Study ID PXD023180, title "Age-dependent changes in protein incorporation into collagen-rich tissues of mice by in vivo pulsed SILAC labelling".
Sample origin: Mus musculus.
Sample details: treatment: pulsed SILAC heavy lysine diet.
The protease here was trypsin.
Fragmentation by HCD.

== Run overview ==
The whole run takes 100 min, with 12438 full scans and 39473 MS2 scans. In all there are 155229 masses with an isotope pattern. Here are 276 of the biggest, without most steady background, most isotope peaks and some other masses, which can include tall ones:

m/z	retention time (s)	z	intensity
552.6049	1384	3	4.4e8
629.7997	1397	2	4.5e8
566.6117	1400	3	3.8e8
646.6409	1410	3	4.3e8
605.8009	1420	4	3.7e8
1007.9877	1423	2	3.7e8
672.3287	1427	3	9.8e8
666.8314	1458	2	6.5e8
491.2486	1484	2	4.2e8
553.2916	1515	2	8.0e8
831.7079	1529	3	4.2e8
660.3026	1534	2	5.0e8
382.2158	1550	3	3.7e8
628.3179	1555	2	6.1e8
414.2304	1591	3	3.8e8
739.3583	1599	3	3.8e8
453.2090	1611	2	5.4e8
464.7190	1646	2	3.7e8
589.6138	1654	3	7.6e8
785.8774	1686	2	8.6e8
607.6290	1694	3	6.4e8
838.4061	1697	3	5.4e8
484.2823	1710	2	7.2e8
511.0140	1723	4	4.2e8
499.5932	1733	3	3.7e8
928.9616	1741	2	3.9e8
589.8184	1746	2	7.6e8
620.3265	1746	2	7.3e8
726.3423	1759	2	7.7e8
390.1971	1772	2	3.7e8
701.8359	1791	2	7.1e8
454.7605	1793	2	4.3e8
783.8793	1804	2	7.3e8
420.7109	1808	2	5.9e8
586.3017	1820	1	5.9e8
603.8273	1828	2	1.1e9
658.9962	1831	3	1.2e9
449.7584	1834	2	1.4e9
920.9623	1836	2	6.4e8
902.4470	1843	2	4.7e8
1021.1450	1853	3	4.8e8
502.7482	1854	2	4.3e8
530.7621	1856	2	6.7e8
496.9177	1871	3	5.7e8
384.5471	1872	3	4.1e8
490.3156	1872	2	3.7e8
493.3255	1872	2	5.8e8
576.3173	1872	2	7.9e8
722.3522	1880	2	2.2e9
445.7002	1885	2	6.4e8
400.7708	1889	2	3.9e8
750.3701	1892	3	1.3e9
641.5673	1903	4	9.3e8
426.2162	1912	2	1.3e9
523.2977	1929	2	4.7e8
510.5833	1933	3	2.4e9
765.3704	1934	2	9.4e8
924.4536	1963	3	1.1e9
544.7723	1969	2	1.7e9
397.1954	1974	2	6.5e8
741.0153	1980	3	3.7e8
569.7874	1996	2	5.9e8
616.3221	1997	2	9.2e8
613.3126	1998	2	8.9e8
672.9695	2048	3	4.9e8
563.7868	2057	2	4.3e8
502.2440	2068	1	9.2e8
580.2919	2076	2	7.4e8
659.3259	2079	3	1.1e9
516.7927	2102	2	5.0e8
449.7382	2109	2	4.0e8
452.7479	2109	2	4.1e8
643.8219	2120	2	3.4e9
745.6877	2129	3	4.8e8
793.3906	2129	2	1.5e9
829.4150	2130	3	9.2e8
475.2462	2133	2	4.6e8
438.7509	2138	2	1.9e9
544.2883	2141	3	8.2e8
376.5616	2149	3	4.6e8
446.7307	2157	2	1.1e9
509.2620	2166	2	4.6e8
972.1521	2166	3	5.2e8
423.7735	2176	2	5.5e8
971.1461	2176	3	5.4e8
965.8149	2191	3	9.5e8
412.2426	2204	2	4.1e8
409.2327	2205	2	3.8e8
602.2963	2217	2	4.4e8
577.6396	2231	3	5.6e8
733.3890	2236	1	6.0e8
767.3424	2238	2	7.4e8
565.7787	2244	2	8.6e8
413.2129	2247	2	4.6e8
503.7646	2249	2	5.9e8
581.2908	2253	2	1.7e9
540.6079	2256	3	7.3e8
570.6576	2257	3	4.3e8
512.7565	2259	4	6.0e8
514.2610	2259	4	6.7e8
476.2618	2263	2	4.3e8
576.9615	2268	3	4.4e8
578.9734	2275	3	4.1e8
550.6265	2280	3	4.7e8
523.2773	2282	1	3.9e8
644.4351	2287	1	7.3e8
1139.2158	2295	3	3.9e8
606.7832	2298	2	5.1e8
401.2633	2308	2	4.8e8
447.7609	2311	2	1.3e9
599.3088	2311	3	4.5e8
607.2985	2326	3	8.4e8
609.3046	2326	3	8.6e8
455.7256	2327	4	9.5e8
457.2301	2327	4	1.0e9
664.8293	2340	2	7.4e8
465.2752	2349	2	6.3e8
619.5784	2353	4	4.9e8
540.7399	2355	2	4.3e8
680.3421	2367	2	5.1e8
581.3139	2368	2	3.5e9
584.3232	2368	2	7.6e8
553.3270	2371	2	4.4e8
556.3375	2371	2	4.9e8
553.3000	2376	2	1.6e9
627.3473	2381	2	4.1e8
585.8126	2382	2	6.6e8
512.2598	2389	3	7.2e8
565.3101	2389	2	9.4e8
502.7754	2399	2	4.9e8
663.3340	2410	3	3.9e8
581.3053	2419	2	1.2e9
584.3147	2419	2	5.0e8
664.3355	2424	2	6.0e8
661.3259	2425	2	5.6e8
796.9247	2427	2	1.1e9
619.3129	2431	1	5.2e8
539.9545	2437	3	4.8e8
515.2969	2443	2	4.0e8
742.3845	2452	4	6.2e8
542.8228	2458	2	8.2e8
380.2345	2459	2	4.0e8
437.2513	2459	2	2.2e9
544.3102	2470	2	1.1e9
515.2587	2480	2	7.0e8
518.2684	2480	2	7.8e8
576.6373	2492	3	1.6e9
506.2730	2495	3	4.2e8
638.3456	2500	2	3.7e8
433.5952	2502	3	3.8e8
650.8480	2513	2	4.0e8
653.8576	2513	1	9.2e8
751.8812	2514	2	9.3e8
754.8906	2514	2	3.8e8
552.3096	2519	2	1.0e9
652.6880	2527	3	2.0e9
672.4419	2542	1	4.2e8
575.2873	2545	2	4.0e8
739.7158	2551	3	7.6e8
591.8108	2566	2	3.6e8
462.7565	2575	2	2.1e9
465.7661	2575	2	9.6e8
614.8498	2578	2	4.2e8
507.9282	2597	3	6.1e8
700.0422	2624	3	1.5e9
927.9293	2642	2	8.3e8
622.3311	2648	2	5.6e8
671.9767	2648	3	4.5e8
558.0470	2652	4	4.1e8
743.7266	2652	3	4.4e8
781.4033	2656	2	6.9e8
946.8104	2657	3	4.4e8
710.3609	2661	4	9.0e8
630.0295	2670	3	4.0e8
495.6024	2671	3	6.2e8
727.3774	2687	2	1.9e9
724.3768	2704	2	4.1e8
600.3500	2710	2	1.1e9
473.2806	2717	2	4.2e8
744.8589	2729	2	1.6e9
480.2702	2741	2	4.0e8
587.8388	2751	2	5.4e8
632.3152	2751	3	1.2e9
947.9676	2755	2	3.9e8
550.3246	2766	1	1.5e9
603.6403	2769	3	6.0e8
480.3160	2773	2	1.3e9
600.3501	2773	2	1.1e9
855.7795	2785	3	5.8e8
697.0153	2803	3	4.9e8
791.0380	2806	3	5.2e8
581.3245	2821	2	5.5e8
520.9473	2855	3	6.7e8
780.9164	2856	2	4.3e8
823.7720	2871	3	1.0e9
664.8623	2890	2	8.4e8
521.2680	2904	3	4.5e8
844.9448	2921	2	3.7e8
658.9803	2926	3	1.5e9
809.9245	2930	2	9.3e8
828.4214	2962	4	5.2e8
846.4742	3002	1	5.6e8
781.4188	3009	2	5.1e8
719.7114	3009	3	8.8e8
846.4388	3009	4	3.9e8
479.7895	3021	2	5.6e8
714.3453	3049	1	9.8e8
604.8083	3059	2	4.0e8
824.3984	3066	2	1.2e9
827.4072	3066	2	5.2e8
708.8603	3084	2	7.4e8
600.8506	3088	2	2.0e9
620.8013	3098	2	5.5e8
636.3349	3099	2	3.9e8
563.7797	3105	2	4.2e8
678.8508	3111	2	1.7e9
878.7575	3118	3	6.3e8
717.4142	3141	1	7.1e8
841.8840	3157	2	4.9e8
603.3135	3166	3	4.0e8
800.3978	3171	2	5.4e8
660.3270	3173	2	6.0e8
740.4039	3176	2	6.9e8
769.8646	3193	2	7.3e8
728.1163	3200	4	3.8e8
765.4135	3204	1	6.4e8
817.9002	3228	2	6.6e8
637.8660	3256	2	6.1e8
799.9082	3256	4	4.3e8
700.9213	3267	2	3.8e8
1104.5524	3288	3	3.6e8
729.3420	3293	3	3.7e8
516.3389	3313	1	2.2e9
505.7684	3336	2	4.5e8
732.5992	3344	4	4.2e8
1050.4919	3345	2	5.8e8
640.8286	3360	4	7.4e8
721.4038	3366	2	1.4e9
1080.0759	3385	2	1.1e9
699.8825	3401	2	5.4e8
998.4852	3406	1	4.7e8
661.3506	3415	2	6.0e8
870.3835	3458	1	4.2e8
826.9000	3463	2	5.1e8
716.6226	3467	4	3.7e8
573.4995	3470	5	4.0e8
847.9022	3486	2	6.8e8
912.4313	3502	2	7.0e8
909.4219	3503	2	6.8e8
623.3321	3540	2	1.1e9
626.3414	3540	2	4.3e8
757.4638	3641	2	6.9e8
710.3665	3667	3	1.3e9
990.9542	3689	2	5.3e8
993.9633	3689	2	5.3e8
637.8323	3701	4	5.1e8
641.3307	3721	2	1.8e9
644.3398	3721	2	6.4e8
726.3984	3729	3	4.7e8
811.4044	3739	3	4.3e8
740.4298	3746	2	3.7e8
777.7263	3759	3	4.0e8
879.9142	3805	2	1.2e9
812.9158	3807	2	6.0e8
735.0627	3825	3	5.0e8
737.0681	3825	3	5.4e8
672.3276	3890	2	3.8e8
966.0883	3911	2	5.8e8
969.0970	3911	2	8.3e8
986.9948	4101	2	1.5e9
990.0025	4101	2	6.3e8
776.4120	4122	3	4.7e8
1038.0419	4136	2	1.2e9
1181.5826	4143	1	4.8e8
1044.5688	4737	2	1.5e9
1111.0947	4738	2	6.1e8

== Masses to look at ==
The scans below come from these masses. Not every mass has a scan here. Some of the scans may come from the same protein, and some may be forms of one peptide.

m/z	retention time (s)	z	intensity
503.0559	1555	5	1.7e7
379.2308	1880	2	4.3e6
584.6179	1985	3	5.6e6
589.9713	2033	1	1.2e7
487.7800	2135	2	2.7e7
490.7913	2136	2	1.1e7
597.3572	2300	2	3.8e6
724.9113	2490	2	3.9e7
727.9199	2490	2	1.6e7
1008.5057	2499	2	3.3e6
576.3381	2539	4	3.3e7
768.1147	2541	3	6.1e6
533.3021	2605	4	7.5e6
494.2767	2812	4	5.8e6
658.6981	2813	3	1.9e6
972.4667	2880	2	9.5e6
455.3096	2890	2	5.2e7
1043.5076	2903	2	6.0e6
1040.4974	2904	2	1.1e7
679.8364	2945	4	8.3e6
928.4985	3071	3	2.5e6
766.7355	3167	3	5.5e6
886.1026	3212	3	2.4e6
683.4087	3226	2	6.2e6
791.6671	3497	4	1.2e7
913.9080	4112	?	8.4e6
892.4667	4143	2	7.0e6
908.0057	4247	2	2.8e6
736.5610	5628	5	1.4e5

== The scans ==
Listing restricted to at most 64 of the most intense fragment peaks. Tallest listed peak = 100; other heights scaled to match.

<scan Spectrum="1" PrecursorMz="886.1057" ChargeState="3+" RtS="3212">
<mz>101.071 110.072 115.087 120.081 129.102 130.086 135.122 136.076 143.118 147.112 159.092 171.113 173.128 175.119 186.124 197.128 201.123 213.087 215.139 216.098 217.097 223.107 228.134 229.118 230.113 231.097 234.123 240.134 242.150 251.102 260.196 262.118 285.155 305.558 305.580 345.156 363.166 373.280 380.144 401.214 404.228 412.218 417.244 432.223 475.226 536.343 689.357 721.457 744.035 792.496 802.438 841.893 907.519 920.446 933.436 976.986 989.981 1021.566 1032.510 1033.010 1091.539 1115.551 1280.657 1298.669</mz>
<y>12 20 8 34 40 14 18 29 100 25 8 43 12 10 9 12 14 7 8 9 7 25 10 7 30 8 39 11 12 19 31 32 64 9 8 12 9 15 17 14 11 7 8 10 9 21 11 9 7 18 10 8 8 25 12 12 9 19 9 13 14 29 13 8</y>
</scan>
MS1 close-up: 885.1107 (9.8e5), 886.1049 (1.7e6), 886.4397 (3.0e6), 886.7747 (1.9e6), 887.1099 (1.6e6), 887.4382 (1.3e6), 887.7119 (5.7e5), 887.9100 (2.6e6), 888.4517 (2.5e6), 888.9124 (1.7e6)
Annotation: 147.112 (y1); 260.196 (y2); 373.280 (y3); 536.343 (y4); 721.457 (y6); 792.496 (y7); 907.519 (y8); 1021.566 (y9); 841.893 (y14²⁺); 171.113 (b2); 285.155 (b3); 432.223 (b4); 129.102 (y1-H2O); 130.086 (y1-NH3); 933.436 (y16-NH3²⁺); 989.981 (y17-NH3²⁺); 143.118 (a2); 404.228 (a4); 173.128 (int LS-CO); 186.124 (int GK); 201.123 (int LS); 228.134 (int IN); 229.118 (int ID); 230.113 (int TQ); 234.123 (int NF-CO); 242.150 (int QL); 262.118 (int NF); 345.156 (int NFT-H2O); 363.166 (int NFT); 101.071 (imm Q); 120.081 (imm F); 136.076 (imm Y)
Plausible peptides:
1. GINFTQLSIDNC[Carbamidomethyl]DR[Deamidated]NDAGKYILK: 95%
Source protein: Titin (Ttn, A2ASS6)

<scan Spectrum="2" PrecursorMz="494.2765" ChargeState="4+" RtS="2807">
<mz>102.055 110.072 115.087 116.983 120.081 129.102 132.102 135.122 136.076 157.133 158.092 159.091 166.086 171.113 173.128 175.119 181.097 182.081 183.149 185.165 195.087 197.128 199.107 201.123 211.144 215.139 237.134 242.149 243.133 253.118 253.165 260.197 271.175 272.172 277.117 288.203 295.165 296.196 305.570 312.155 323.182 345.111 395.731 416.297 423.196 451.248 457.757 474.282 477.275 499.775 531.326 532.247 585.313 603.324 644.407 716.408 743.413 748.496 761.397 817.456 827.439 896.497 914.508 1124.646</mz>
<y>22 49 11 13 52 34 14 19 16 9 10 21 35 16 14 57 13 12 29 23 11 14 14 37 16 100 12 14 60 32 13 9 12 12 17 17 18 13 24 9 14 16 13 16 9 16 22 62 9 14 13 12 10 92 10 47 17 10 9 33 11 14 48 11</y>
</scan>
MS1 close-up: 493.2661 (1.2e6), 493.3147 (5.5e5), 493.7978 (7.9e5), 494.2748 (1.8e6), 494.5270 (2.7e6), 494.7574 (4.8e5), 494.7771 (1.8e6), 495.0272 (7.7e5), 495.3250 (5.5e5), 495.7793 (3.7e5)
Annotation: 175.119 (y1); 288.203 (y2); 474.282 (y3); 603.324 (y4); 716.408 (y5); 817.456 (y6); 914.508 (y7); 457.757 (y7²⁺); 1124.646 (y9); 243.133 (b2); 158.092 (y1-NH3); 271.175 (y2-NH3); 585.313 (y4-H2O); 896.497 (y7-H2O); 215.139 (a2); 171.113 (int PT-CO); 181.097 (int PT-H2O); 183.149 (int PL-CO); 195.087 (int HG); 199.107 (int PT); 211.144 (int PL); 237.134 (int VH); 323.182 (int HGK); 423.196 (int ADVH); 102.055 (imm E); 110.072 (imm H); 159.091 (imm W)
Plausible peptides:
1. LEADVHGKPLPTIEWLR: 99%
Source protein: Titin (Ttn, A2ASS6)

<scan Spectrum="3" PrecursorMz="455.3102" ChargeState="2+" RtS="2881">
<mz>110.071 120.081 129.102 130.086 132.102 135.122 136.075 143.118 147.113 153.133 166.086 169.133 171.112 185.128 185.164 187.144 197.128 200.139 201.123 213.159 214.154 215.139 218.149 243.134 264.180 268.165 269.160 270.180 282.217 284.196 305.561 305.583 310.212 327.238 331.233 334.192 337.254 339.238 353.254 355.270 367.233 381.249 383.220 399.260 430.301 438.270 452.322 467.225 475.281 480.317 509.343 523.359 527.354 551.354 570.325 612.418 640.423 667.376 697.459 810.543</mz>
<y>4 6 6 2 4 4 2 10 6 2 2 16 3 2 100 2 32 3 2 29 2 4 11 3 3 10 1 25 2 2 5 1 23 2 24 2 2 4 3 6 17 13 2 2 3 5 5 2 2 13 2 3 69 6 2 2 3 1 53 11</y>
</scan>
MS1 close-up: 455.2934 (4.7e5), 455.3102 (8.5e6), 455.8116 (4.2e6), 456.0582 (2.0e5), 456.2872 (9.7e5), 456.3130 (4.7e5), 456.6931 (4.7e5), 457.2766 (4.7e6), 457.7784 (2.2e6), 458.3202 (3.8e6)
Annotation: 147.113 (y1); 218.149 (y2); 331.233 (y3); 430.301 (y4); 527.354 (y5); 264.180 (y5²⁺); 697.459 (y7); 810.543 (y8); 213.159 (b2); 270.180 (b3); 480.317 (b5); 129.102 (y1-H2O); 130.086 (y1-NH3); 200.139 (y2-H2O); 201.123 (y2-NH3); 185.164 (a2); 452.322 (a5); 143.118 (int LG-CO); 169.133 (int PV-CO); 171.112 (int LG); 185.128 (int IA); 197.128 (int PV); 268.165 (int GIP); 284.196 (int LGI); 310.212 (int IPV); 367.233 (int GIPV); 381.249 (int LGIP)
Plausible peptides:
1. VLGIPVIAK: 99%
Source protein: Titin (Ttn, A2ASS6)

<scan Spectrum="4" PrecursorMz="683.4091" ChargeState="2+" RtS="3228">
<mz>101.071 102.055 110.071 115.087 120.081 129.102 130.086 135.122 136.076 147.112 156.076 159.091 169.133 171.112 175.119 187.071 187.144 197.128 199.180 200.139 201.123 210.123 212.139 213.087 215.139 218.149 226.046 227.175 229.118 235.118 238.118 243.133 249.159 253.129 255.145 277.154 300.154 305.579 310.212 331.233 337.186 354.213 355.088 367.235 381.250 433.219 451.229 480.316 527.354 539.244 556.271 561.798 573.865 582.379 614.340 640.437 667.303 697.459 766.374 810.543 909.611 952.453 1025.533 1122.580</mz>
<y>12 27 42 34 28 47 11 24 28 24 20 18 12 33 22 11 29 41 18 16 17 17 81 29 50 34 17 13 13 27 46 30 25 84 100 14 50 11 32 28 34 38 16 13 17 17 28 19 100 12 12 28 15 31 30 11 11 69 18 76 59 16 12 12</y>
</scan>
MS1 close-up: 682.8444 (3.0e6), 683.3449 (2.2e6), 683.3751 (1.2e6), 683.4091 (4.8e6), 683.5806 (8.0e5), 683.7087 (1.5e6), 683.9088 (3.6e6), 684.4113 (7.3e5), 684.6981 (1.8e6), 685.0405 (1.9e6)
Against scan 3, this peptide measures about 456.20 Da heavier. The peaks in common include that scan's y1, y2, y3, y5, y7 and y8.
Annotation: 147.112 (y1); 218.149 (y2); 331.233 (y3); 527.354 (y5); 640.437 (y6); 697.459 (y7); 810.543 (y8); 909.611 (y9); 582.379 (y11²⁺); 556.271 (b5); 129.102 (y1-H2O); 130.086 (y1-NH3); 200.139 (y2-H2O); 201.123 (y2-NH3); 573.865 (y11-NH3²⁺); 539.244 (b5-NH3); 310.212 (int IPV); 354.213 (int PR[Deamidated]V); 367.235 (int GIPV); 381.250 (int LGIP)
Plausible peptides:
1. SDPR[Deamidated]VLGIPVIAK: 90%
Source protein: Titin (Ttn, A2ASS6)

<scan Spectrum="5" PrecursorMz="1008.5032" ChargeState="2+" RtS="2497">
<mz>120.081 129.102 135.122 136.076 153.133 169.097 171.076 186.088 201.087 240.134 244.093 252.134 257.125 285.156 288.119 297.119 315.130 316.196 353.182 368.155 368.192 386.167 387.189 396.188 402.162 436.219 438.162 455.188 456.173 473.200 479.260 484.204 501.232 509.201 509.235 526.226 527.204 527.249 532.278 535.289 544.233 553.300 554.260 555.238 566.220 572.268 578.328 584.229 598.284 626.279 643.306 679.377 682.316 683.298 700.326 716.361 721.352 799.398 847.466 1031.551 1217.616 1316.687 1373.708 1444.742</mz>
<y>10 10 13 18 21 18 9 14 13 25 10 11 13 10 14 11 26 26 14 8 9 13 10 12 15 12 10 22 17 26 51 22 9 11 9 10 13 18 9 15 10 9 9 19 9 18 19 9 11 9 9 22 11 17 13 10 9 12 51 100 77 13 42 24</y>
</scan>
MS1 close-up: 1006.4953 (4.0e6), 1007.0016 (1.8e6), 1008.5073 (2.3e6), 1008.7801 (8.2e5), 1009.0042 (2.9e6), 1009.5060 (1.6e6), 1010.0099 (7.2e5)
Annotation: 153.133 (y1); 316.196 (y2); 479.260 (y3); 578.328 (y4); 679.377 (y5); 847.466 (y7); 1031.551 (y9); 1217.616 (y11); 1316.687 (y12); 1373.708 (y13); 1444.742 (y14); 387.189 (b4); 501.232 (b5); 572.268 (b6); 643.306 (b7); 700.326 (b8); 799.398 (b9); 135.122 (y1-H2O); 169.097 (b2-H2O); 240.134 (b3-H2O); 484.204 (b5-NH3); 554.260 (b6-H2O); 555.238 (b6-NH3); 626.279 (b7-NH3); 682.316 (b8-H2O); 683.298 (b8-NH3); 186.088 (int NA); 201.087 (int AE); 244.093 (int EN); 257.125 (int NAA); 285.156 (int AGVG); 288.119 (int SAE); 297.119 (int AEN-H2O); 315.130 (int AEN); 353.182 (int PSPA); 386.167 (int AENA); 402.162 (int SAEN); 527.249 (int TVYY); 532.278 (int PATVY); 553.300 (int PSPATV); 136.076 (imm Y)
Plausible peptides:
1. VSAENAAGVGEPSPATVYYK[Label:13C(6)]: 99%
Source protein: Titin (Ttn, A2ASS6)

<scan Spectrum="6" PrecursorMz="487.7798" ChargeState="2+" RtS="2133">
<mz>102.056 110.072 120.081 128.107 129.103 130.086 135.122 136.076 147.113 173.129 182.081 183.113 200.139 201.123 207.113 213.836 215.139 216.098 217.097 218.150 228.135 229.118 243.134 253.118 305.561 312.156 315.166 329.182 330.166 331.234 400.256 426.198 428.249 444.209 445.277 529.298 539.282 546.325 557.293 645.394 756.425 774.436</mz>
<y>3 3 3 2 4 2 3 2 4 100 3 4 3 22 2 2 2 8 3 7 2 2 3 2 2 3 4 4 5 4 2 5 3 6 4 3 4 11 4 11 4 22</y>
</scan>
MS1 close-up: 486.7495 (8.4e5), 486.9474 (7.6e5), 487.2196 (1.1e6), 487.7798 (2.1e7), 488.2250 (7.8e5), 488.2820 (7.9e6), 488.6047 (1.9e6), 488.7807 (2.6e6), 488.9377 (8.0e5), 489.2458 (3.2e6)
Annotation: 147.113 (y1); 218.150 (y2); 331.234 (y3); 445.277 (y4); 546.325 (y5); 645.394 (y6); 774.436 (y7); 201.123 (b2); 330.166 (b3); 129.103 (y1-H2O); 130.086 (y1-NH3); 200.139 (y2-H2O); 428.249 (y4-NH3); 529.298 (y5-NH3); 756.425 (y7-H2O); 183.113 (b2-H2O); 312.156 (b3-H2O); 173.129 (a2); 215.139 (int LE-CO); 216.098 (int TN); 228.135 (int NI); 229.118 (int EV); 243.134 (int LE); 315.166 (int VTN); 329.182 (int TNI); 444.209 (int EVTN); 102.056 (imm E)
Plausible peptides:
1. SLEVTNIAK: 99%
Source protein: Titin (Ttn, A2ASS6)

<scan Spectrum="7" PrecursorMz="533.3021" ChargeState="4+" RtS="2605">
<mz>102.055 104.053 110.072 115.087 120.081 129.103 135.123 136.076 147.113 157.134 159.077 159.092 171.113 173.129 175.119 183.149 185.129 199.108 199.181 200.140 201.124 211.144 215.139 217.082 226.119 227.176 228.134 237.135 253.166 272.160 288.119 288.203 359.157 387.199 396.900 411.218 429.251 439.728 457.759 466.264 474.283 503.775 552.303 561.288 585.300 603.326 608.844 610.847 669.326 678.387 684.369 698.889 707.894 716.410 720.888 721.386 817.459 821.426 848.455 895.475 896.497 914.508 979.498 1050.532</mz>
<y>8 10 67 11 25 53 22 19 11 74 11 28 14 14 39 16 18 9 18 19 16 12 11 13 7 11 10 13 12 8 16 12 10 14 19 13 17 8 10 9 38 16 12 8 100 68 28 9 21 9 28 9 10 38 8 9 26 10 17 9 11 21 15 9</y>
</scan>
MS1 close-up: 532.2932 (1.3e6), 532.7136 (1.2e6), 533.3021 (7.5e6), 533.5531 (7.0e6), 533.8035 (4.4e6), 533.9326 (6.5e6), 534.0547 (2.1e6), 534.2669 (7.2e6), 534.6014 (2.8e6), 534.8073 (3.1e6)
Compared with scan 2, this peptide measures about 156.10 Da heavier. The peaks in common include that scan's y1, y2, y3, y4, y5, y6, y7 and y7²⁺.
Annotation: 175.119 (y1); 288.203 (y2); 474.283 (y3); 603.326 (y4); 716.410 (y5); 817.459 (y6); 914.508 (y7); 457.759 (y7²⁺); 585.300 (b5); 684.369 (b6); 821.426 (b7); 411.218 (b7²⁺); 439.728 (b8²⁺); 503.775 (b9²⁺); 552.303 (b10²⁺); 608.844 (b11²⁺); 707.894 (b13²⁺); 896.497 (y7-H2O); 253.166 (b2-NH3); 698.889 (b13-H2O²⁺); 171.113 (int PT-CO); 183.149 (int PL-CO); 199.108 (int PT); 211.144 (int PL); 215.139 (int TI); 237.135 (int VH); 102.055 (imm E); 110.072 (imm H); 159.092 (imm W)
Plausible peptides:
1. RLEADVHGKPLPTIEWLR: 99%
Source protein: Titin (Ttn, A2ASS6)

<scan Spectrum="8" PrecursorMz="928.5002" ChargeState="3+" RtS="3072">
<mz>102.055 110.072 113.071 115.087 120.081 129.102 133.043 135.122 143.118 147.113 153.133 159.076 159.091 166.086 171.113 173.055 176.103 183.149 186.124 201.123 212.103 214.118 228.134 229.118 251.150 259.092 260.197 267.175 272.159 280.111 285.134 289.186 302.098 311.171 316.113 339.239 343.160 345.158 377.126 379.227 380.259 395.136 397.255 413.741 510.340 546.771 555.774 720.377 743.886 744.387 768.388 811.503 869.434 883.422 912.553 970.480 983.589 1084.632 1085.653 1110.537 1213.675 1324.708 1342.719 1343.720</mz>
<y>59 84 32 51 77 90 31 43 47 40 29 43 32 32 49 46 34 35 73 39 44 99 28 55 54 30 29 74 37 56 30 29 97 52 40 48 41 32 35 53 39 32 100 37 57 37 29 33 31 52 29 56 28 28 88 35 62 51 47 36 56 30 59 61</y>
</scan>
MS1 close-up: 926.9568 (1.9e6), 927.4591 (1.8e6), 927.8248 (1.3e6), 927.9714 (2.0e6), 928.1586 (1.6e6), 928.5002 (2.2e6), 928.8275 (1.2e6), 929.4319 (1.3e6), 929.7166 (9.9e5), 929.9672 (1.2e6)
Annotation: 147.113 (y1); 260.197 (y2); 397.255 (y3); 510.340 (y4); 811.503 (y7); 912.553 (y8); 983.589 (y9); 1084.632 (y10); 1213.675 (y11); 1342.719 (y12); 173.055 (b2); 302.098 (b3); 768.388 (b7); 869.434 (b8); 970.480 (b9); 129.102 (y1-H2O); 1324.708 (y12-H2O); 339.239 (int PLK); 343.160 (int NVE); 102.055 (imm E); 110.072 (imm H); 1343.720 (y12 13C)
Plausible peptides:
1. DGEPLKQTTRVNVEETATSTILHIK isolated at M+3: 85%
2. DGEPLKQTTRVN[Deamidated]VEETATSTILHIK isolated at M+2: 15%
A deamidated peptide is hard to tell from a heavier isotope of the unmodified one.
Source protein: Titin (Ttn, A2ASS6)

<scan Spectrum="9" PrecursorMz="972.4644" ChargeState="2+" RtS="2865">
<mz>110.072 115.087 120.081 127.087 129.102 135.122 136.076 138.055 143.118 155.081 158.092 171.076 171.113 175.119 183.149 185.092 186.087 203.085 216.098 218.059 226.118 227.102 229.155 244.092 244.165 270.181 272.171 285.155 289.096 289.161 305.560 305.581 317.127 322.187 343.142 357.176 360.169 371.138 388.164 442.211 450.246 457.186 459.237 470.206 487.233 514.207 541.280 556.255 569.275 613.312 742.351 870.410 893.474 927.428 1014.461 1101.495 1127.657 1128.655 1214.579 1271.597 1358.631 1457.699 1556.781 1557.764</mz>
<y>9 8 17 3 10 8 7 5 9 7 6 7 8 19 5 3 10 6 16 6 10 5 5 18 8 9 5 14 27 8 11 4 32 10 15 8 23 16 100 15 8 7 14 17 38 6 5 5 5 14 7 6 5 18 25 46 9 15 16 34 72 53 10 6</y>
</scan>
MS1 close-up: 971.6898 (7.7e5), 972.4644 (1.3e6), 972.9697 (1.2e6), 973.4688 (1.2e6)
Annotation: 175.119 (y1); 322.187 (y2); 450.246 (y3); 613.312 (y4); 742.351 (y5); 870.410 (y6); 927.428 (y7); 1014.461 (y8); 1101.495 (y9); 1214.579 (y10); 1271.597 (y11); 1358.631 (y12); 1457.699 (y13); 1556.781 (y14); 203.085 (b2); 317.127 (b3); 388.164 (b4); 487.233 (b5); 158.092 (y1-NH3); 371.138 (b4-NH3); 470.206 (b5-NH3); 569.275 (b6-NH3); 360.169 (a4); 459.237 (a5); 143.118 (int AV-CO); 171.113 (int AV); 186.087 (int NA); 218.059 (int CN); 270.181 (int AVV); 285.155 (int NAV); 289.096 (int CNA); 120.081 (imm F); 136.076 (imm Y)
Plausible peptides:
1. VCNAVVSGLSSGQEYQFR: 99%
Source protein: Titin (Ttn, A2ASS6)

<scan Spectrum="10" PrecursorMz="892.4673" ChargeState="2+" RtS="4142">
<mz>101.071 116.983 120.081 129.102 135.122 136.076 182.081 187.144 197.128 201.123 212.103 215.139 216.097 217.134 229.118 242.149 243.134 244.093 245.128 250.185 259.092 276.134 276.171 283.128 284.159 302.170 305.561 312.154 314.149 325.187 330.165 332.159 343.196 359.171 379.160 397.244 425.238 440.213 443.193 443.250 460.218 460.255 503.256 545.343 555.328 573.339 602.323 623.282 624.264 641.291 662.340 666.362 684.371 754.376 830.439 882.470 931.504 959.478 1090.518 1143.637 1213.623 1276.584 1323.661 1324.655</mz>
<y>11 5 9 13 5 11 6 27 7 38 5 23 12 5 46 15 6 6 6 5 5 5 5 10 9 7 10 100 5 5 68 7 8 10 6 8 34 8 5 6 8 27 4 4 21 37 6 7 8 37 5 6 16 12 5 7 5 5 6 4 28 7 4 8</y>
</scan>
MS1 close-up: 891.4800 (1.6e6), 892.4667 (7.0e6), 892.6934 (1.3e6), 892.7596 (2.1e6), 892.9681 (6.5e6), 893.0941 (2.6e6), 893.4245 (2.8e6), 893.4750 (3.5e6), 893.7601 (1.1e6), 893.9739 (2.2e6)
Annotation: 182.081 (y1); 283.128 (y2); 641.291 (y5); 754.376 (y6); 882.470 (y7); 1213.623 (y10); 229.118 (b2); 330.165 (b3); 443.250 (b4); 1143.637 (b10); 379.160 (y3-H2O); 623.282 (y5-H2O); 624.264 (y5-NH3); 1323.661 (y11-H2O); 1324.655 (y11-NH3); 662.340 (y11-H2O²⁺); 312.154 (b3-H2O); 425.238 (b4-H2O); 201.123 (a2); 302.170 (a3); 187.144 (int LT-CO); 197.128 (int LT-H2O); 215.139 (int LT); 216.097 (int NT); 217.134 (int PF-CO); 242.149 (int IQ); 245.128 (int PF); 276.171 (int FK); 314.149 (int PSF-H2O); 325.187 (int TIQ-H2O); 332.159 (int PSF); 343.196 (int TIQ); 359.171 (int PFN); 460.218 (int QPSF); 460.255 (int PSFK); 573.339 (int PSFKL); 101.071 (imm Q); 120.081 (imm F); 136.076 (imm Y)
Plausible peptides:
1. DLTIQPSFKLPFNTY: 99%
Source protein: Titin (Ttn, A2ASS6)

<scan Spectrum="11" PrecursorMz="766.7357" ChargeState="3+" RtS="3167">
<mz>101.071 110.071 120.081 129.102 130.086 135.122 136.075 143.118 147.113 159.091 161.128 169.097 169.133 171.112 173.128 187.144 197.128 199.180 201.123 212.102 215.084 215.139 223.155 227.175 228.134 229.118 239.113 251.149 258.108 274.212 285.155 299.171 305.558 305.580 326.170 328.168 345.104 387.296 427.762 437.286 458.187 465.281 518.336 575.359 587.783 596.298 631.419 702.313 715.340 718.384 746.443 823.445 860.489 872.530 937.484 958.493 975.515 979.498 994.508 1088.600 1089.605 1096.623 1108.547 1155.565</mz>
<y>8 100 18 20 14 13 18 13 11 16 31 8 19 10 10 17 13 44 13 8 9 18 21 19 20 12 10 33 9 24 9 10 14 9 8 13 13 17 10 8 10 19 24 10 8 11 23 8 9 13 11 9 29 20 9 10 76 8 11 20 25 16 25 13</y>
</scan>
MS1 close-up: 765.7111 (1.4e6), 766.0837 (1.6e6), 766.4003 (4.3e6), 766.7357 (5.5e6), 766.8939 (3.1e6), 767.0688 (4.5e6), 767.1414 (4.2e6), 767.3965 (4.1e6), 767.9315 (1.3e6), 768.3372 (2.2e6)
Annotation: no ion series assigned
Plausible peptides: no reliable match

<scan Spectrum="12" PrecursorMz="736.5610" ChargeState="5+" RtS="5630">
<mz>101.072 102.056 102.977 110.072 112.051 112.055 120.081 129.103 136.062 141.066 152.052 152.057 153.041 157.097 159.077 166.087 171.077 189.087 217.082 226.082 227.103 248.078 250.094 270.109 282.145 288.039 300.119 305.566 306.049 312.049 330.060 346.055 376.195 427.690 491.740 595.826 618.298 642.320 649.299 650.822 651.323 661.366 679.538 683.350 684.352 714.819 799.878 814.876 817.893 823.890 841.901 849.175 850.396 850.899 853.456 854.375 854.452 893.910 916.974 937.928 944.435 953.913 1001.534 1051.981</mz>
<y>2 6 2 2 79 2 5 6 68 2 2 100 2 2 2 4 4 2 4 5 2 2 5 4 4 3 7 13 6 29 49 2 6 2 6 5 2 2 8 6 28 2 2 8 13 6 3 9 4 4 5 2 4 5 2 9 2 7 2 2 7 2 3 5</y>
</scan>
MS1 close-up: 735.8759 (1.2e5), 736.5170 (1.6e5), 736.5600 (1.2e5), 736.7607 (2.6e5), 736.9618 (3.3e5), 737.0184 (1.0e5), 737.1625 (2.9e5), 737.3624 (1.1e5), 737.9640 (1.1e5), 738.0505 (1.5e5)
Annotation: 376.195 (y4); 854.375 (y8); 427.690 (y8²⁺); 491.740 (y9²⁺); 649.299 (y11²⁺); 714.819 (y12²⁺); 814.876 (y14²⁺); 850.396 (y15²⁺); 893.910 (y16²⁺); 944.435 (y17²⁺); 1051.981 (y19²⁺); 159.077 (b2); 141.066 (b2-H2O); 270.109 (b3-H2O); 101.072 (imm Q); 102.056 (imm E); 110.072 (imm H); 850.899 (y15²⁺ 13C)
Plausible peptides:
1. ASEPPSPPGKVTLTDVSQTSASLMWEKPEHDGGSR: 90%
Source protein: Titin (Ttn, A2ASS6)

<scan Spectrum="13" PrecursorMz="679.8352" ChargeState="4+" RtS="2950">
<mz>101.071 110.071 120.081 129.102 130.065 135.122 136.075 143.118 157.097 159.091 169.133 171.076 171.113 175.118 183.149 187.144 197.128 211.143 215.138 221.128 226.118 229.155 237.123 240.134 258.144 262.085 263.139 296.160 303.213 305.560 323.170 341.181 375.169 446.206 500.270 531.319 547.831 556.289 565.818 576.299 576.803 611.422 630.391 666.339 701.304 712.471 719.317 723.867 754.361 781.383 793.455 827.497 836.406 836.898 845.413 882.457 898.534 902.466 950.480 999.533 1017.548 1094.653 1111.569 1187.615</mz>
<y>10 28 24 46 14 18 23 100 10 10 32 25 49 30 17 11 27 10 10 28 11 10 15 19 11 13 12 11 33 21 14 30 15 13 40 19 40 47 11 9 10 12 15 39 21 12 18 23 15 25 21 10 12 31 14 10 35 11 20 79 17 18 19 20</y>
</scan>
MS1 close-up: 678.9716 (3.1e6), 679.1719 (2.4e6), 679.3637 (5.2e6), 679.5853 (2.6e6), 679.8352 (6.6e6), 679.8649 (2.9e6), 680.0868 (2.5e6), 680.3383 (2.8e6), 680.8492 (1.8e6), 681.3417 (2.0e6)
Annotation: 175.118 (y1); 303.213 (y2); 531.319 (y4); 630.391 (y5); 793.455 (y6); 1017.548 (y8); 565.818 (y9²⁺); 723.867 (y13²⁺); 781.383 (y14²⁺); 845.413 (y15²⁺); 950.480 (y17²⁺); 666.339 (y18³⁺); 262.085 (b2); 375.169 (b3); 446.206 (b4); 719.317 (b6); 999.533 (y8-H2O); 500.270 (y8-H2O²⁺); 836.406 (y15-H2O²⁺); 836.898 (y15-NH3²⁺); 701.304 (b6-H2O); 183.149 (int PL-CO); 187.144 (int TL-CO); 197.128 (int TL-H2O); 211.143 (int PL); 215.138 (int TL); 240.134 (int EK-H2O); 258.144 (int EK); 263.139 (int YV); 101.071 (imm Q); 110.071 (imm H); 136.075 (imm Y); 159.091 (imm W)
Plausible peptides:
1. C[Carbamidomethyl]TLAWSPPLQDGGSDISHYVVEKR isolated at M+1: 99%
Source protein: Titin (Ttn, A2ASS6)

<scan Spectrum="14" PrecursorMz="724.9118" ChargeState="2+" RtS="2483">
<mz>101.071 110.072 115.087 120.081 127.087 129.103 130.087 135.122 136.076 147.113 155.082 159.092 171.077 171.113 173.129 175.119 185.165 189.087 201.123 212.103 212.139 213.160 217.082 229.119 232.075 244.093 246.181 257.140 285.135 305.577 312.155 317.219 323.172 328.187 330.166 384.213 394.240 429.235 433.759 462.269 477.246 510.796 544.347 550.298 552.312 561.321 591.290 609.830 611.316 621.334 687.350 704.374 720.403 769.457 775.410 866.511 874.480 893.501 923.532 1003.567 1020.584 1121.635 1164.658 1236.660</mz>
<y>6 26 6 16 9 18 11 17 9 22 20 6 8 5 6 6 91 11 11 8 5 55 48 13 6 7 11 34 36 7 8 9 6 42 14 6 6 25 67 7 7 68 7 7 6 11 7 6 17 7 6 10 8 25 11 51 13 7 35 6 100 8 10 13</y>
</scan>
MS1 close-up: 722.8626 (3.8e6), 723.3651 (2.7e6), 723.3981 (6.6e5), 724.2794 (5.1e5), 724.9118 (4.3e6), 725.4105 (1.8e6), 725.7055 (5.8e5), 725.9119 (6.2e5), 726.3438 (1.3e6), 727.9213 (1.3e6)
Annotation: 147.113 (y1); 246.181 (y2); 317.219 (y3); 544.347 (y5); 769.457 (y7); 866.511 (y8); 433.759 (y8²⁺); 923.532 (y9); 462.269 (y9²⁺); 1020.584 (y10); 510.796 (y10²⁺); 1121.635 (y11); 561.321 (y11²⁺); 1236.660 (y12); 213.160 (b2); 328.187 (b3); 429.235 (b4); 129.103 (y1-H2O); 130.087 (y1-NH3); 1003.567 (y10-NH3); 552.312 (y11-H2O²⁺); 609.830 (y12-H2O²⁺); 185.165 (a2); 127.087 (int PG-CO); 155.082 (int PG); 171.113 (int AV); 189.087 (int DT-CO); 201.123 (int LD-CO); 217.082 (int DT); 229.119 (int LD); 312.155 (int LDT-H2O); 323.172 (int PPQ); 330.166 (int LDT); 477.246 (int PGPPQ); 550.298 (int PPQNL); 591.290 (int PGPPQN); 621.334 (int PPQNLA); 101.071 (imm Q)
Plausible peptides:
1. VLDTPGPPQNLAVK: 99%
Source protein: Titin (Ttn, A2ASS6)

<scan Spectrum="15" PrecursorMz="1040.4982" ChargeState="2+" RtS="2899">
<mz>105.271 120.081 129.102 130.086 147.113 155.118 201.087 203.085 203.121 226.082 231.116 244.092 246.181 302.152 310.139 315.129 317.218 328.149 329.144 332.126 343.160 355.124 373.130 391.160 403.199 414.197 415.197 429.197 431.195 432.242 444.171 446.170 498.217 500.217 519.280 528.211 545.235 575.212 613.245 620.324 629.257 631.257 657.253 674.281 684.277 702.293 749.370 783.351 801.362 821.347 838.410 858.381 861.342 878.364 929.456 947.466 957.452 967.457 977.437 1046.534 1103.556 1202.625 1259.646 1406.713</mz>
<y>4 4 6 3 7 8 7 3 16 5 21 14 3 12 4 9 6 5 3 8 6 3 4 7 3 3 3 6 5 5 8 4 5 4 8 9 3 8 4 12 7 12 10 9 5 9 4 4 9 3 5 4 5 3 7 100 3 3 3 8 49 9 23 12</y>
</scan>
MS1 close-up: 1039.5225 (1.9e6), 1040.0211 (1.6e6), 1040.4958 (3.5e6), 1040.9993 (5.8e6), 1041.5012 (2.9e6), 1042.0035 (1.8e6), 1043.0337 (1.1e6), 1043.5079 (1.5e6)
Annotation: 147.113 (y1); 246.181 (y2); 317.218 (y3); 432.242 (y4); 519.280 (y5); 620.324 (y6); 749.370 (y7); 947.466 (y9); 1046.534 (y10); 1103.556 (y11); 1202.625 (y12); 1259.646 (y13); 1406.713 (y14); 231.116 (b2); 302.152 (b3); 431.195 (b4); 545.235 (b5); 674.281 (b6); 821.347 (b7); 878.364 (b8); 977.437 (b9); 129.102 (y1-H2O); 130.086 (y1-NH3); 929.456 (y9-H2O); 528.211 (b5-NH3); 657.253 (b6-NH3); 861.342 (b8-NH3); 203.121 (a2); 403.199 (a4); 201.087 (int AE); 203.085 (int MA); 226.082 (int EN-H2O); 244.092 (int EN); 310.139 (int PTE-H2O); 315.129 (int AEN); 328.149 (int PTE); 332.126 (int MAE); 391.160 (int NEF); 429.197 (int PTET); 444.171 (int AENE); 446.170 (int MAEN); 631.257 (int PTETSD); 120.081 (imm F)
Plausible peptides:
1. VMAENEFGVGVPTETSDAVK: 99%
Source protein: Titin (Ttn, A2ASS6)

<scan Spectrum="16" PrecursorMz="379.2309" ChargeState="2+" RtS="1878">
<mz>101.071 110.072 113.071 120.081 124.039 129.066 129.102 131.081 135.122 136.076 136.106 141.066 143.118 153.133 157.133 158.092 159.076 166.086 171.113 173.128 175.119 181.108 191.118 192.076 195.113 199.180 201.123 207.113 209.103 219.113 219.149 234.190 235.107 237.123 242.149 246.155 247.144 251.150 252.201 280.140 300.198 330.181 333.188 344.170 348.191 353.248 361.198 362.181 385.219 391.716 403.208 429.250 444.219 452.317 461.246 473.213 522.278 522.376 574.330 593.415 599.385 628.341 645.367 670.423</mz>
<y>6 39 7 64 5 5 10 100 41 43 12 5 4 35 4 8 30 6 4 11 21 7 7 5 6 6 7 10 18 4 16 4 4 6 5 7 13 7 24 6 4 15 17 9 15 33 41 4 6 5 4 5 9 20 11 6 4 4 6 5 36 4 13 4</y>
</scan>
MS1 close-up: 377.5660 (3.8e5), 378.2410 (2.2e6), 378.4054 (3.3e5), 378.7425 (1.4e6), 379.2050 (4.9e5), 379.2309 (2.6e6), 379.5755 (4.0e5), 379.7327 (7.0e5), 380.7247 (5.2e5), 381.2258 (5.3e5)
Annotation: 153.133 (y1); 252.201 (y2); 353.248 (y3); 452.317 (y4); 599.385 (y5); 300.198 (y5²⁺); 670.423 (y6); 159.076 (b2); 135.122 (y1-H2O); 136.106 (y1-NH3); 234.190 (y2-H2O); 141.066 (b2-H2O); 131.081 (a2); 173.128 (int VT-CO); 191.118 (int AF-CO); 201.123 (int VT); 219.113 (int AF); 219.149 (int FV-CO); 247.144 (int FV); 330.181 (int FVT-H2O); 348.191 (int FVT); 120.081 (imm F)
Plausible peptides:
1. SAFVTVK[Label:13C(6)]: 99%
Source protein: Titin (Ttn, A2ASS6)

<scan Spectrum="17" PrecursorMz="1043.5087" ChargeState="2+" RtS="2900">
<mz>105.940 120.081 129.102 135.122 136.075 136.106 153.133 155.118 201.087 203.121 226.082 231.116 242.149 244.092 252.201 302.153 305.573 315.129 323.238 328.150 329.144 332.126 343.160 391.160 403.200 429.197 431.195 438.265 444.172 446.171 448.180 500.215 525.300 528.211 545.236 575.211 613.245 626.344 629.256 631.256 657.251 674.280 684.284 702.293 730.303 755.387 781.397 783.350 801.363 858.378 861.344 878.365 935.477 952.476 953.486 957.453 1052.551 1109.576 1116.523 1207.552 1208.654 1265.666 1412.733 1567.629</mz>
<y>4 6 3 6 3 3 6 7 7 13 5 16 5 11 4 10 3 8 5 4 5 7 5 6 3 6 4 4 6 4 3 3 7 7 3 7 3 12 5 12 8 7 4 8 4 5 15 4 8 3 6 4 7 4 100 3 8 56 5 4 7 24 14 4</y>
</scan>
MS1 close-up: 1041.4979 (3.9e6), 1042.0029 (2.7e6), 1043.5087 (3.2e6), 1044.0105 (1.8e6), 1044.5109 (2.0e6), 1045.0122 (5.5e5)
Against scan 15, the neutral mass is about 6.02 Da heavier. Shared peaks include scan 15's b2, b3, b4, b5, b6 and b8. Moved by the same mass: that scan's y1 to 153.133, y2 to 252.201, y3 to 323.238, y4 to 438.265, y5 to 525.300.
Annotation: 153.133 (y1); 252.201 (y2); 323.238 (y3); 438.265 (y4); 525.300 (y5); 626.344 (y6); 755.387 (y7); 953.486 (y9); 1052.551 (y10); 1109.576 (y11); 1208.654 (y12); 1265.666 (y13); 1412.733 (y14); 231.116 (b2); 302.153 (b3); 431.195 (b4); 545.236 (b5); 674.280 (b6); 878.365 (b8); 135.122 (y1-H2O); 136.106 (y1-NH3); 935.477 (y9-H2O); 528.211 (b5-NH3); 657.251 (b6-NH3); 861.344 (b8-NH3); 203.121 (a2); 403.200 (a4); 201.087 (int AE); 226.082 (int EN-H2O); 244.092 (int EN); 315.129 (int AEN); 328.150 (int PTE); 332.126 (int MAE); 391.160 (int NEF); 429.197 (int PTET); 444.172 (int AENE); 446.171 (int MAEN); 448.180 (int NEFG); 631.256 (int PTETSD); 120.081 (imm F)
Plausible peptides:
1. VMAENEFGVGVPTETSDAVK[Label:13C(6)]: 99%
Source protein: Titin (Ttn, A2ASS6)

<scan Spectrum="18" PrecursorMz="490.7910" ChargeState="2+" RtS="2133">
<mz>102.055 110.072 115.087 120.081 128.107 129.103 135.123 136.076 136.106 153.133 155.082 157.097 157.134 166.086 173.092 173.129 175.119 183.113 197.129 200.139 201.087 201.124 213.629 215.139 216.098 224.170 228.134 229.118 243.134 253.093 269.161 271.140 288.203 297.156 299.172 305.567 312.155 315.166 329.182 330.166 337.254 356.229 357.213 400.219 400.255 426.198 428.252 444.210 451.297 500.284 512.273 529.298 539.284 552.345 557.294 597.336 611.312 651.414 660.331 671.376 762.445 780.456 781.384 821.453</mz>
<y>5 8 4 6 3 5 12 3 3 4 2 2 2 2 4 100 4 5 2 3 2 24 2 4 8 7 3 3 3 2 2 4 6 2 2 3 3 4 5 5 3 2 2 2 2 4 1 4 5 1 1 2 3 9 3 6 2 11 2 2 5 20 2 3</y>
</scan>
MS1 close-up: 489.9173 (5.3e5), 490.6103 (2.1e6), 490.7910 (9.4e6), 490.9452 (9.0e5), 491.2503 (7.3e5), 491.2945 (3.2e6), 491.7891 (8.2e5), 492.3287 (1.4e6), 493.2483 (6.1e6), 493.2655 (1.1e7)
Compared with scan 6, the neutral mass is about 6.02 Da heavier. Shared peaks include scan 6's b2 and b3. Shifted by that mass: that scan's y1 to 153.133, y2 to 224.170, y3 to 337.254, y4 to 451.297, y5 to 552.345.
Annotation: 153.133 (y1); 224.170 (y2); 337.254 (y3); 451.297 (y4); 552.345 (y5); 651.414 (y6); 780.456 (y7); 201.124 (b2); 330.166 (b3); 135.123 (y1-H2O); 136.106 (y1-NH3); 762.445 (y7-H2O); 183.113 (b2-H2O); 312.155 (b3-H2O); 512.273 (b5-H2O); 173.129 (a2); 200.139 (int NI-CO); 215.139 (int LE-CO); 216.098 (int TN); 228.134 (int NI); 229.118 (int EV); 243.134 (int LE); 297.156 (int VTN-H2O); 299.172 (int NIA); 315.166 (int VTN); 329.182 (int TNI); 400.219 (int TNIA); 428.252 (int VTNI); 444.210 (int EVTN); 102.055 (imm E)
Plausible peptides:
1. SLEVTNIAK[Label:13C(6)]: 99%
Source protein: Titin (Ttn, A2ASS6)

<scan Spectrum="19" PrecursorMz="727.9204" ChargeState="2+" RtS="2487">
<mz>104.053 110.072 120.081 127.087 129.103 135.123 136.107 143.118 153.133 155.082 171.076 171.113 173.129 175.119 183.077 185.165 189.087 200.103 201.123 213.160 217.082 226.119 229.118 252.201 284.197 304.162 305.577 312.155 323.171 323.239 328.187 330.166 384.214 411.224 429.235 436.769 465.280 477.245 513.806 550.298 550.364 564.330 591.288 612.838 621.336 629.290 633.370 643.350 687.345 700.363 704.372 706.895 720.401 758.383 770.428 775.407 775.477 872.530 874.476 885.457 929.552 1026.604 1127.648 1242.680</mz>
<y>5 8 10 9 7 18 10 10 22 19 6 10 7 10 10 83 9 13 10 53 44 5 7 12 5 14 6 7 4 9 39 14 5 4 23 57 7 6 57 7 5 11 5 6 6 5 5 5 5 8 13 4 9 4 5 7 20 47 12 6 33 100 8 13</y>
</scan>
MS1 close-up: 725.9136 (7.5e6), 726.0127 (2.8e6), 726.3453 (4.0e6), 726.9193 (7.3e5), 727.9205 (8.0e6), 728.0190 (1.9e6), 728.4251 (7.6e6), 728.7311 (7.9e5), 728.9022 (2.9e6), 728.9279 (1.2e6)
Against scan 14, this peptide measures about 6.02 Da heavier. Recurring here: scan 14's b2, b3 and b4. Moved by the same mass: that scan's y1 to 153.133, y2 to 252.201, y3 to 323.239, y5 to 550.364, y7 to 775.477.
Annotation: 153.133 (y1); 252.201 (y2); 323.239 (y3); 550.364 (y5); 775.477 (y7); 872.530 (y8); 436.769 (y8²⁺); 929.552 (y9); 465.280 (y9²⁺); 1026.604 (y10); 513.806 (y10²⁺); 1127.648 (y11); 564.330 (y11²⁺); 1242.680 (y12); 213.160 (b2); 328.187 (b3); 429.235 (b4); 135.123 (y1-H2O); 136.107 (y1-NH3); 612.838 (y12-H2O²⁺); 411.224 (b4-H2O); 185.165 (a2); 127.087 (int PG-CO); 143.118 (int AV-CO); 155.082 (int PG); 171.113 (int AV); 189.087 (int DT-CO); 201.123 (int LD-CO); 217.082 (int DT); 226.119 (int PQ); 229.118 (int LD); 284.197 (int LAV); 312.155 (int LDT-H2O); 323.171 (int PPQ); 330.166 (int LDT); 477.245 (int PGPPQ); 550.298 (int PPQNL); 591.288 (int PGPPQN); 621.336 (int PPQNLA)
Plausible peptides:
1. VLDTPGPPQNLAVK[Label:13C(6)]: 99%
Source protein: Titin (Ttn, A2ASS6)

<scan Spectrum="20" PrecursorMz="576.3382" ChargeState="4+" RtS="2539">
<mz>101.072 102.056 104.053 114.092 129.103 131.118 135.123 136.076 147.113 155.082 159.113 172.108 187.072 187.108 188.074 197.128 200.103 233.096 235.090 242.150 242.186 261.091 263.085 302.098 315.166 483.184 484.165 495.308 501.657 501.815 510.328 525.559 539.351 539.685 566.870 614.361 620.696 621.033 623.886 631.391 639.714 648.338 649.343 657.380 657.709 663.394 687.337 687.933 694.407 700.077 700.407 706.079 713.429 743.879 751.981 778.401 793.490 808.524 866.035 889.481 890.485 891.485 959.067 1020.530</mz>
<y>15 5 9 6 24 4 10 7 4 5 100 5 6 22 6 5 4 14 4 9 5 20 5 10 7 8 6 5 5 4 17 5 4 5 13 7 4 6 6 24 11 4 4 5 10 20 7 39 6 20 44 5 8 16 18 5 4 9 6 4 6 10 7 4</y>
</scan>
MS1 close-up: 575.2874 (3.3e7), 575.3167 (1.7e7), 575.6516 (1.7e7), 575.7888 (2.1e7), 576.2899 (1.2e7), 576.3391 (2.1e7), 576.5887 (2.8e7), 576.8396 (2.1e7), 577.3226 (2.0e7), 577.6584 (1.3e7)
Annotation: 147.113 (y1); 510.328 (y9²⁺); 566.870 (y10²⁺); 631.391 (y11²⁺); 687.933 (y12²⁺); 751.981 (y13²⁺); 501.657 (y13³⁺); 808.524 (y14²⁺); 539.351 (y14³⁺); 866.035 (y15²⁺); 959.067 (y17²⁺); 639.714 (y17³⁺); 663.394 (y18³⁺); 706.079 (y19³⁺); 187.108 (b2); 315.166 (b3); 129.103 (y1-H2O); 501.815 (y9-NH3²⁺); 159.113 (a2); 172.108 (int QA-CO); 187.072 (int GE); 197.128 (int PV); 200.103 (int QA); 242.186 (int LK); 302.098 (int GED); 101.072 (imm Q); 102.056 (imm E); 539.685 (y14³⁺ 13C)
Plausible peptides:
1. SVQAGEDLKIEIPVIGRPRPK: 99%
Source protein: Titin (Ttn, A2ASS6)

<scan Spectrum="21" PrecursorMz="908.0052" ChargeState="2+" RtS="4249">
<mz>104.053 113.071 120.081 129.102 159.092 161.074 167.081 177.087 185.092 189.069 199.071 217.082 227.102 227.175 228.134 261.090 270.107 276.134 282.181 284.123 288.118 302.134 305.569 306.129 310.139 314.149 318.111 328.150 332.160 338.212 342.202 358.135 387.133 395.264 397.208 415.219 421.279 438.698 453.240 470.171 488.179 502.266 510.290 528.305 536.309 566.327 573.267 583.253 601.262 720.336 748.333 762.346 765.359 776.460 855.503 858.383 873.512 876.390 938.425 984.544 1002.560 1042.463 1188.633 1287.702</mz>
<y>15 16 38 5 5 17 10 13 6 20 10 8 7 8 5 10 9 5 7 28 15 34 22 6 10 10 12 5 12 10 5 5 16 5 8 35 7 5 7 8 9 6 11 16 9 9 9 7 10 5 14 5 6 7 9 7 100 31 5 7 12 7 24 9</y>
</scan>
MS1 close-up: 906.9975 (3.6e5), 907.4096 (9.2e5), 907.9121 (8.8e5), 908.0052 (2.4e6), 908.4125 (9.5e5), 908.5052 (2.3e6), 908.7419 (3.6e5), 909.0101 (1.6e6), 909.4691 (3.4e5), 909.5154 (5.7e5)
Annotation: 338.212 (y4); 453.240 (y5); 566.327 (y6); 776.460 (y8); 873.512 (y9); 1002.560 (y10); 1188.633 (y11); 1287.702 (y12); 302.134 (b3); 415.219 (b4); 528.305 (b5); 855.503 (y9-H2O); 984.544 (y10-H2O); 284.123 (b3-H2O); 397.208 (b4-H2O); 510.290 (b5-H2O); 227.102 (int EP); 227.175 (int LL); 342.202 (int IID); 421.279 (int PPII); 536.309 (int PPIID); 159.092 (imm W)
Plausible peptides:
1. DSVLLVWEPPIIDGGAK[Label:13C(6)]: 99%
Source protein: Titin (Ttn, A2ASS6)

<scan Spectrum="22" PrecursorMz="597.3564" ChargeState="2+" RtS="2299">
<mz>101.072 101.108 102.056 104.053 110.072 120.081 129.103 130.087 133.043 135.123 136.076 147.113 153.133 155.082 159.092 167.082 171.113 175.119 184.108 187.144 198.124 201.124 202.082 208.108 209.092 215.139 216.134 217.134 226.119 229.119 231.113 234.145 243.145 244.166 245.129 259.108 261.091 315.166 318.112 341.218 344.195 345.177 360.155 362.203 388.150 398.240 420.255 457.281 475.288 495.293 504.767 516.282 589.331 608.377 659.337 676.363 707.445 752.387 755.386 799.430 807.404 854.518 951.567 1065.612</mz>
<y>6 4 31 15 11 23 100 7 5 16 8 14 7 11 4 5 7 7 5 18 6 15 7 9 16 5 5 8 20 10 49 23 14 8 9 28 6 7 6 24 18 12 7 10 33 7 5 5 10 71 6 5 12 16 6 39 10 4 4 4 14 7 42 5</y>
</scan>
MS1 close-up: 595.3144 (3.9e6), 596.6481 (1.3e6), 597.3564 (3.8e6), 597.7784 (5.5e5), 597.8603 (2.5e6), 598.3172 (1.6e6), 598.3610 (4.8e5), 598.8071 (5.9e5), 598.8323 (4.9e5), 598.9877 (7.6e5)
Annotation: 147.113 (y1); 244.166 (y2); 341.218 (y3); 398.240 (y4); 495.293 (y5); 608.377 (y6); 707.445 (y7); 854.518 (y8); 951.567 (y9); 1065.612 (y10); 243.145 (b2); 129.103 (y1-H2O); 130.087 (y1-NH3); 226.119 (b2-NH3); 101.108 (a1); 344.195 (int PFV); 457.281 (int PFVL); 120.081 (imm F)
Plausible peptides:
1. KNPFVLPGPPK: 99%
Source protein: Titin (Ttn, A2ASS6)

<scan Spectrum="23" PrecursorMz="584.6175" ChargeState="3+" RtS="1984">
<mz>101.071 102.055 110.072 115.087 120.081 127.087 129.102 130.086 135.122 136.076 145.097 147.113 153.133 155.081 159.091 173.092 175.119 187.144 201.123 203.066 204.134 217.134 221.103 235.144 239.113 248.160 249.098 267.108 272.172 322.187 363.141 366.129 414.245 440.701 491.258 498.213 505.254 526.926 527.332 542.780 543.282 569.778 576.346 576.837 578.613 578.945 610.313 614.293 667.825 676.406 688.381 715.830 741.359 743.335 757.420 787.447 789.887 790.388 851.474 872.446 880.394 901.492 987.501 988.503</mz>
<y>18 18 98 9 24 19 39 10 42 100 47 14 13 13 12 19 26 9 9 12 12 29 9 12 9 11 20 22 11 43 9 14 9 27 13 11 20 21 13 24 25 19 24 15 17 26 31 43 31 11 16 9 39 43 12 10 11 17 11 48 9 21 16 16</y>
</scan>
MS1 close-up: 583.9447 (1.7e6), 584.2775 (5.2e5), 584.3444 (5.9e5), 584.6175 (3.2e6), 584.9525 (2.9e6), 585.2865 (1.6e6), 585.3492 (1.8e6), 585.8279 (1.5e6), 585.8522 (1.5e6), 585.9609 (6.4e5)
Annotation: 175.119 (y1); 322.187 (y2); 614.293 (y4); 743.335 (y5); 880.394 (y6); 440.701 (y6²⁺); 498.213 (y7²⁺); 414.245 (b4); 527.332 (b5); 757.420 (b7); 872.446 (b8); 505.254 (b9²⁺); 569.778 (b10²⁺); 715.830 (b12²⁺); 120.081 (b2-NH3²⁺); 578.613 (p-H2O³⁺); 578.945 (p-NH3³⁺); 201.123 (int VT); 239.113 (int HE-CO); 249.098 (int HE-H2O); 267.108 (int HE); 102.055 (imm E); 110.072 (imm H); 136.076 (imm Y)
Plausible peptides:
1. RVTGLTEDHEYEFR: 99%
Source protein: Titin (Ttn, A2ASS6)

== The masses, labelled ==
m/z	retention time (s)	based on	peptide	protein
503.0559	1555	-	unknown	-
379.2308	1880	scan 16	SAFVTVK[Label:13C(6)]	Ttn
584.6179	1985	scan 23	RVTGLTEDHEYEFR	Ttn
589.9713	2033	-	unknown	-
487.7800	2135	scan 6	SLEVTNIAK	Ttn
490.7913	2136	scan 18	SLEVTNIAK[Label:13C(6)]	Ttn
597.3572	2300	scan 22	KNPFVLPGPPK	Ttn
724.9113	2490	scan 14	VLDTPGPPQNLAVK	Ttn
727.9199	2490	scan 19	VLDTPGPPQNLAVK[Label:13C(6)]	Ttn
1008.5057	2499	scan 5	VSAENAAGVGEPSPATVYYK[Label:13C(6)]	Ttn
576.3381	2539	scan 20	SVQAGEDLKIEIPVIGRPRPK	Ttn
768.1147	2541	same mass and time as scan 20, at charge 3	SVQAGEDLKIEIPVIGRPRPK	Ttn
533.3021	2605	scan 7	RLEADVHGKPLPTIEWLR	Ttn
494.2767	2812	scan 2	LEADVHGKPLPTIEWLR	Ttn
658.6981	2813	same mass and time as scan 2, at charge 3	LEADVHGKPLPTIEWLR	Ttn
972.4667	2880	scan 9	VCNAVVSGLSSGQEYQFR	Ttn
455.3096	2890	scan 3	VLGIPVIAK	Ttn
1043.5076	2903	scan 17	VMAENEFGVGVPTETSDAVK[Label:13C(6)]	Ttn
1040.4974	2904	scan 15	VMAENEFGVGVPTETSDAVK	Ttn
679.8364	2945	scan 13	C[Carbamidomethyl]TLAWSPPLQDGGSDISHYVVEKR isolated at M+1	Ttn
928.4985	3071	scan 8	DGEPLKQTTRVNVEETATSTILHIK isolated at M+3	Ttn
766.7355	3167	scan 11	unknown	-
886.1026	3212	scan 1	GINFTQLSIDNC[Carbamidomethyl]DR[Deamidated]NDAGKYILK	Ttn
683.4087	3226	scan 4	SDPR[Deamidated]VLGIPVIAK	Ttn
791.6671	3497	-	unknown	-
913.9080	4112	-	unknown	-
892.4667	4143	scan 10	DLTIQPSFKLPFNTY	Ttn
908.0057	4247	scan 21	DSVLLVWEPPIIDGGAK[Label:13C(6)]	Ttn
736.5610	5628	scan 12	ASEPPSPPGKVTLTDVSQTSASLMWEKPEHDGGSR	Ttn

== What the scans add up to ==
- Scans 1, 2, 3, 4, 5, 6, 7, 8, 9, 10, 12, 13, 14, 15, 16, 17, 18, 19, 20, 21, 22 and 23: 19 peptides of Titin (Ttn, A2ASS6). These scans cover residues 25433-25450, 25525-25548, 25602-25621, 25668-25701, 25863-25885, 25894-25914, 25919-25935, 25978-26032, 26056-26073, 26083-26131 and 26137-26161 of its 35213 residues.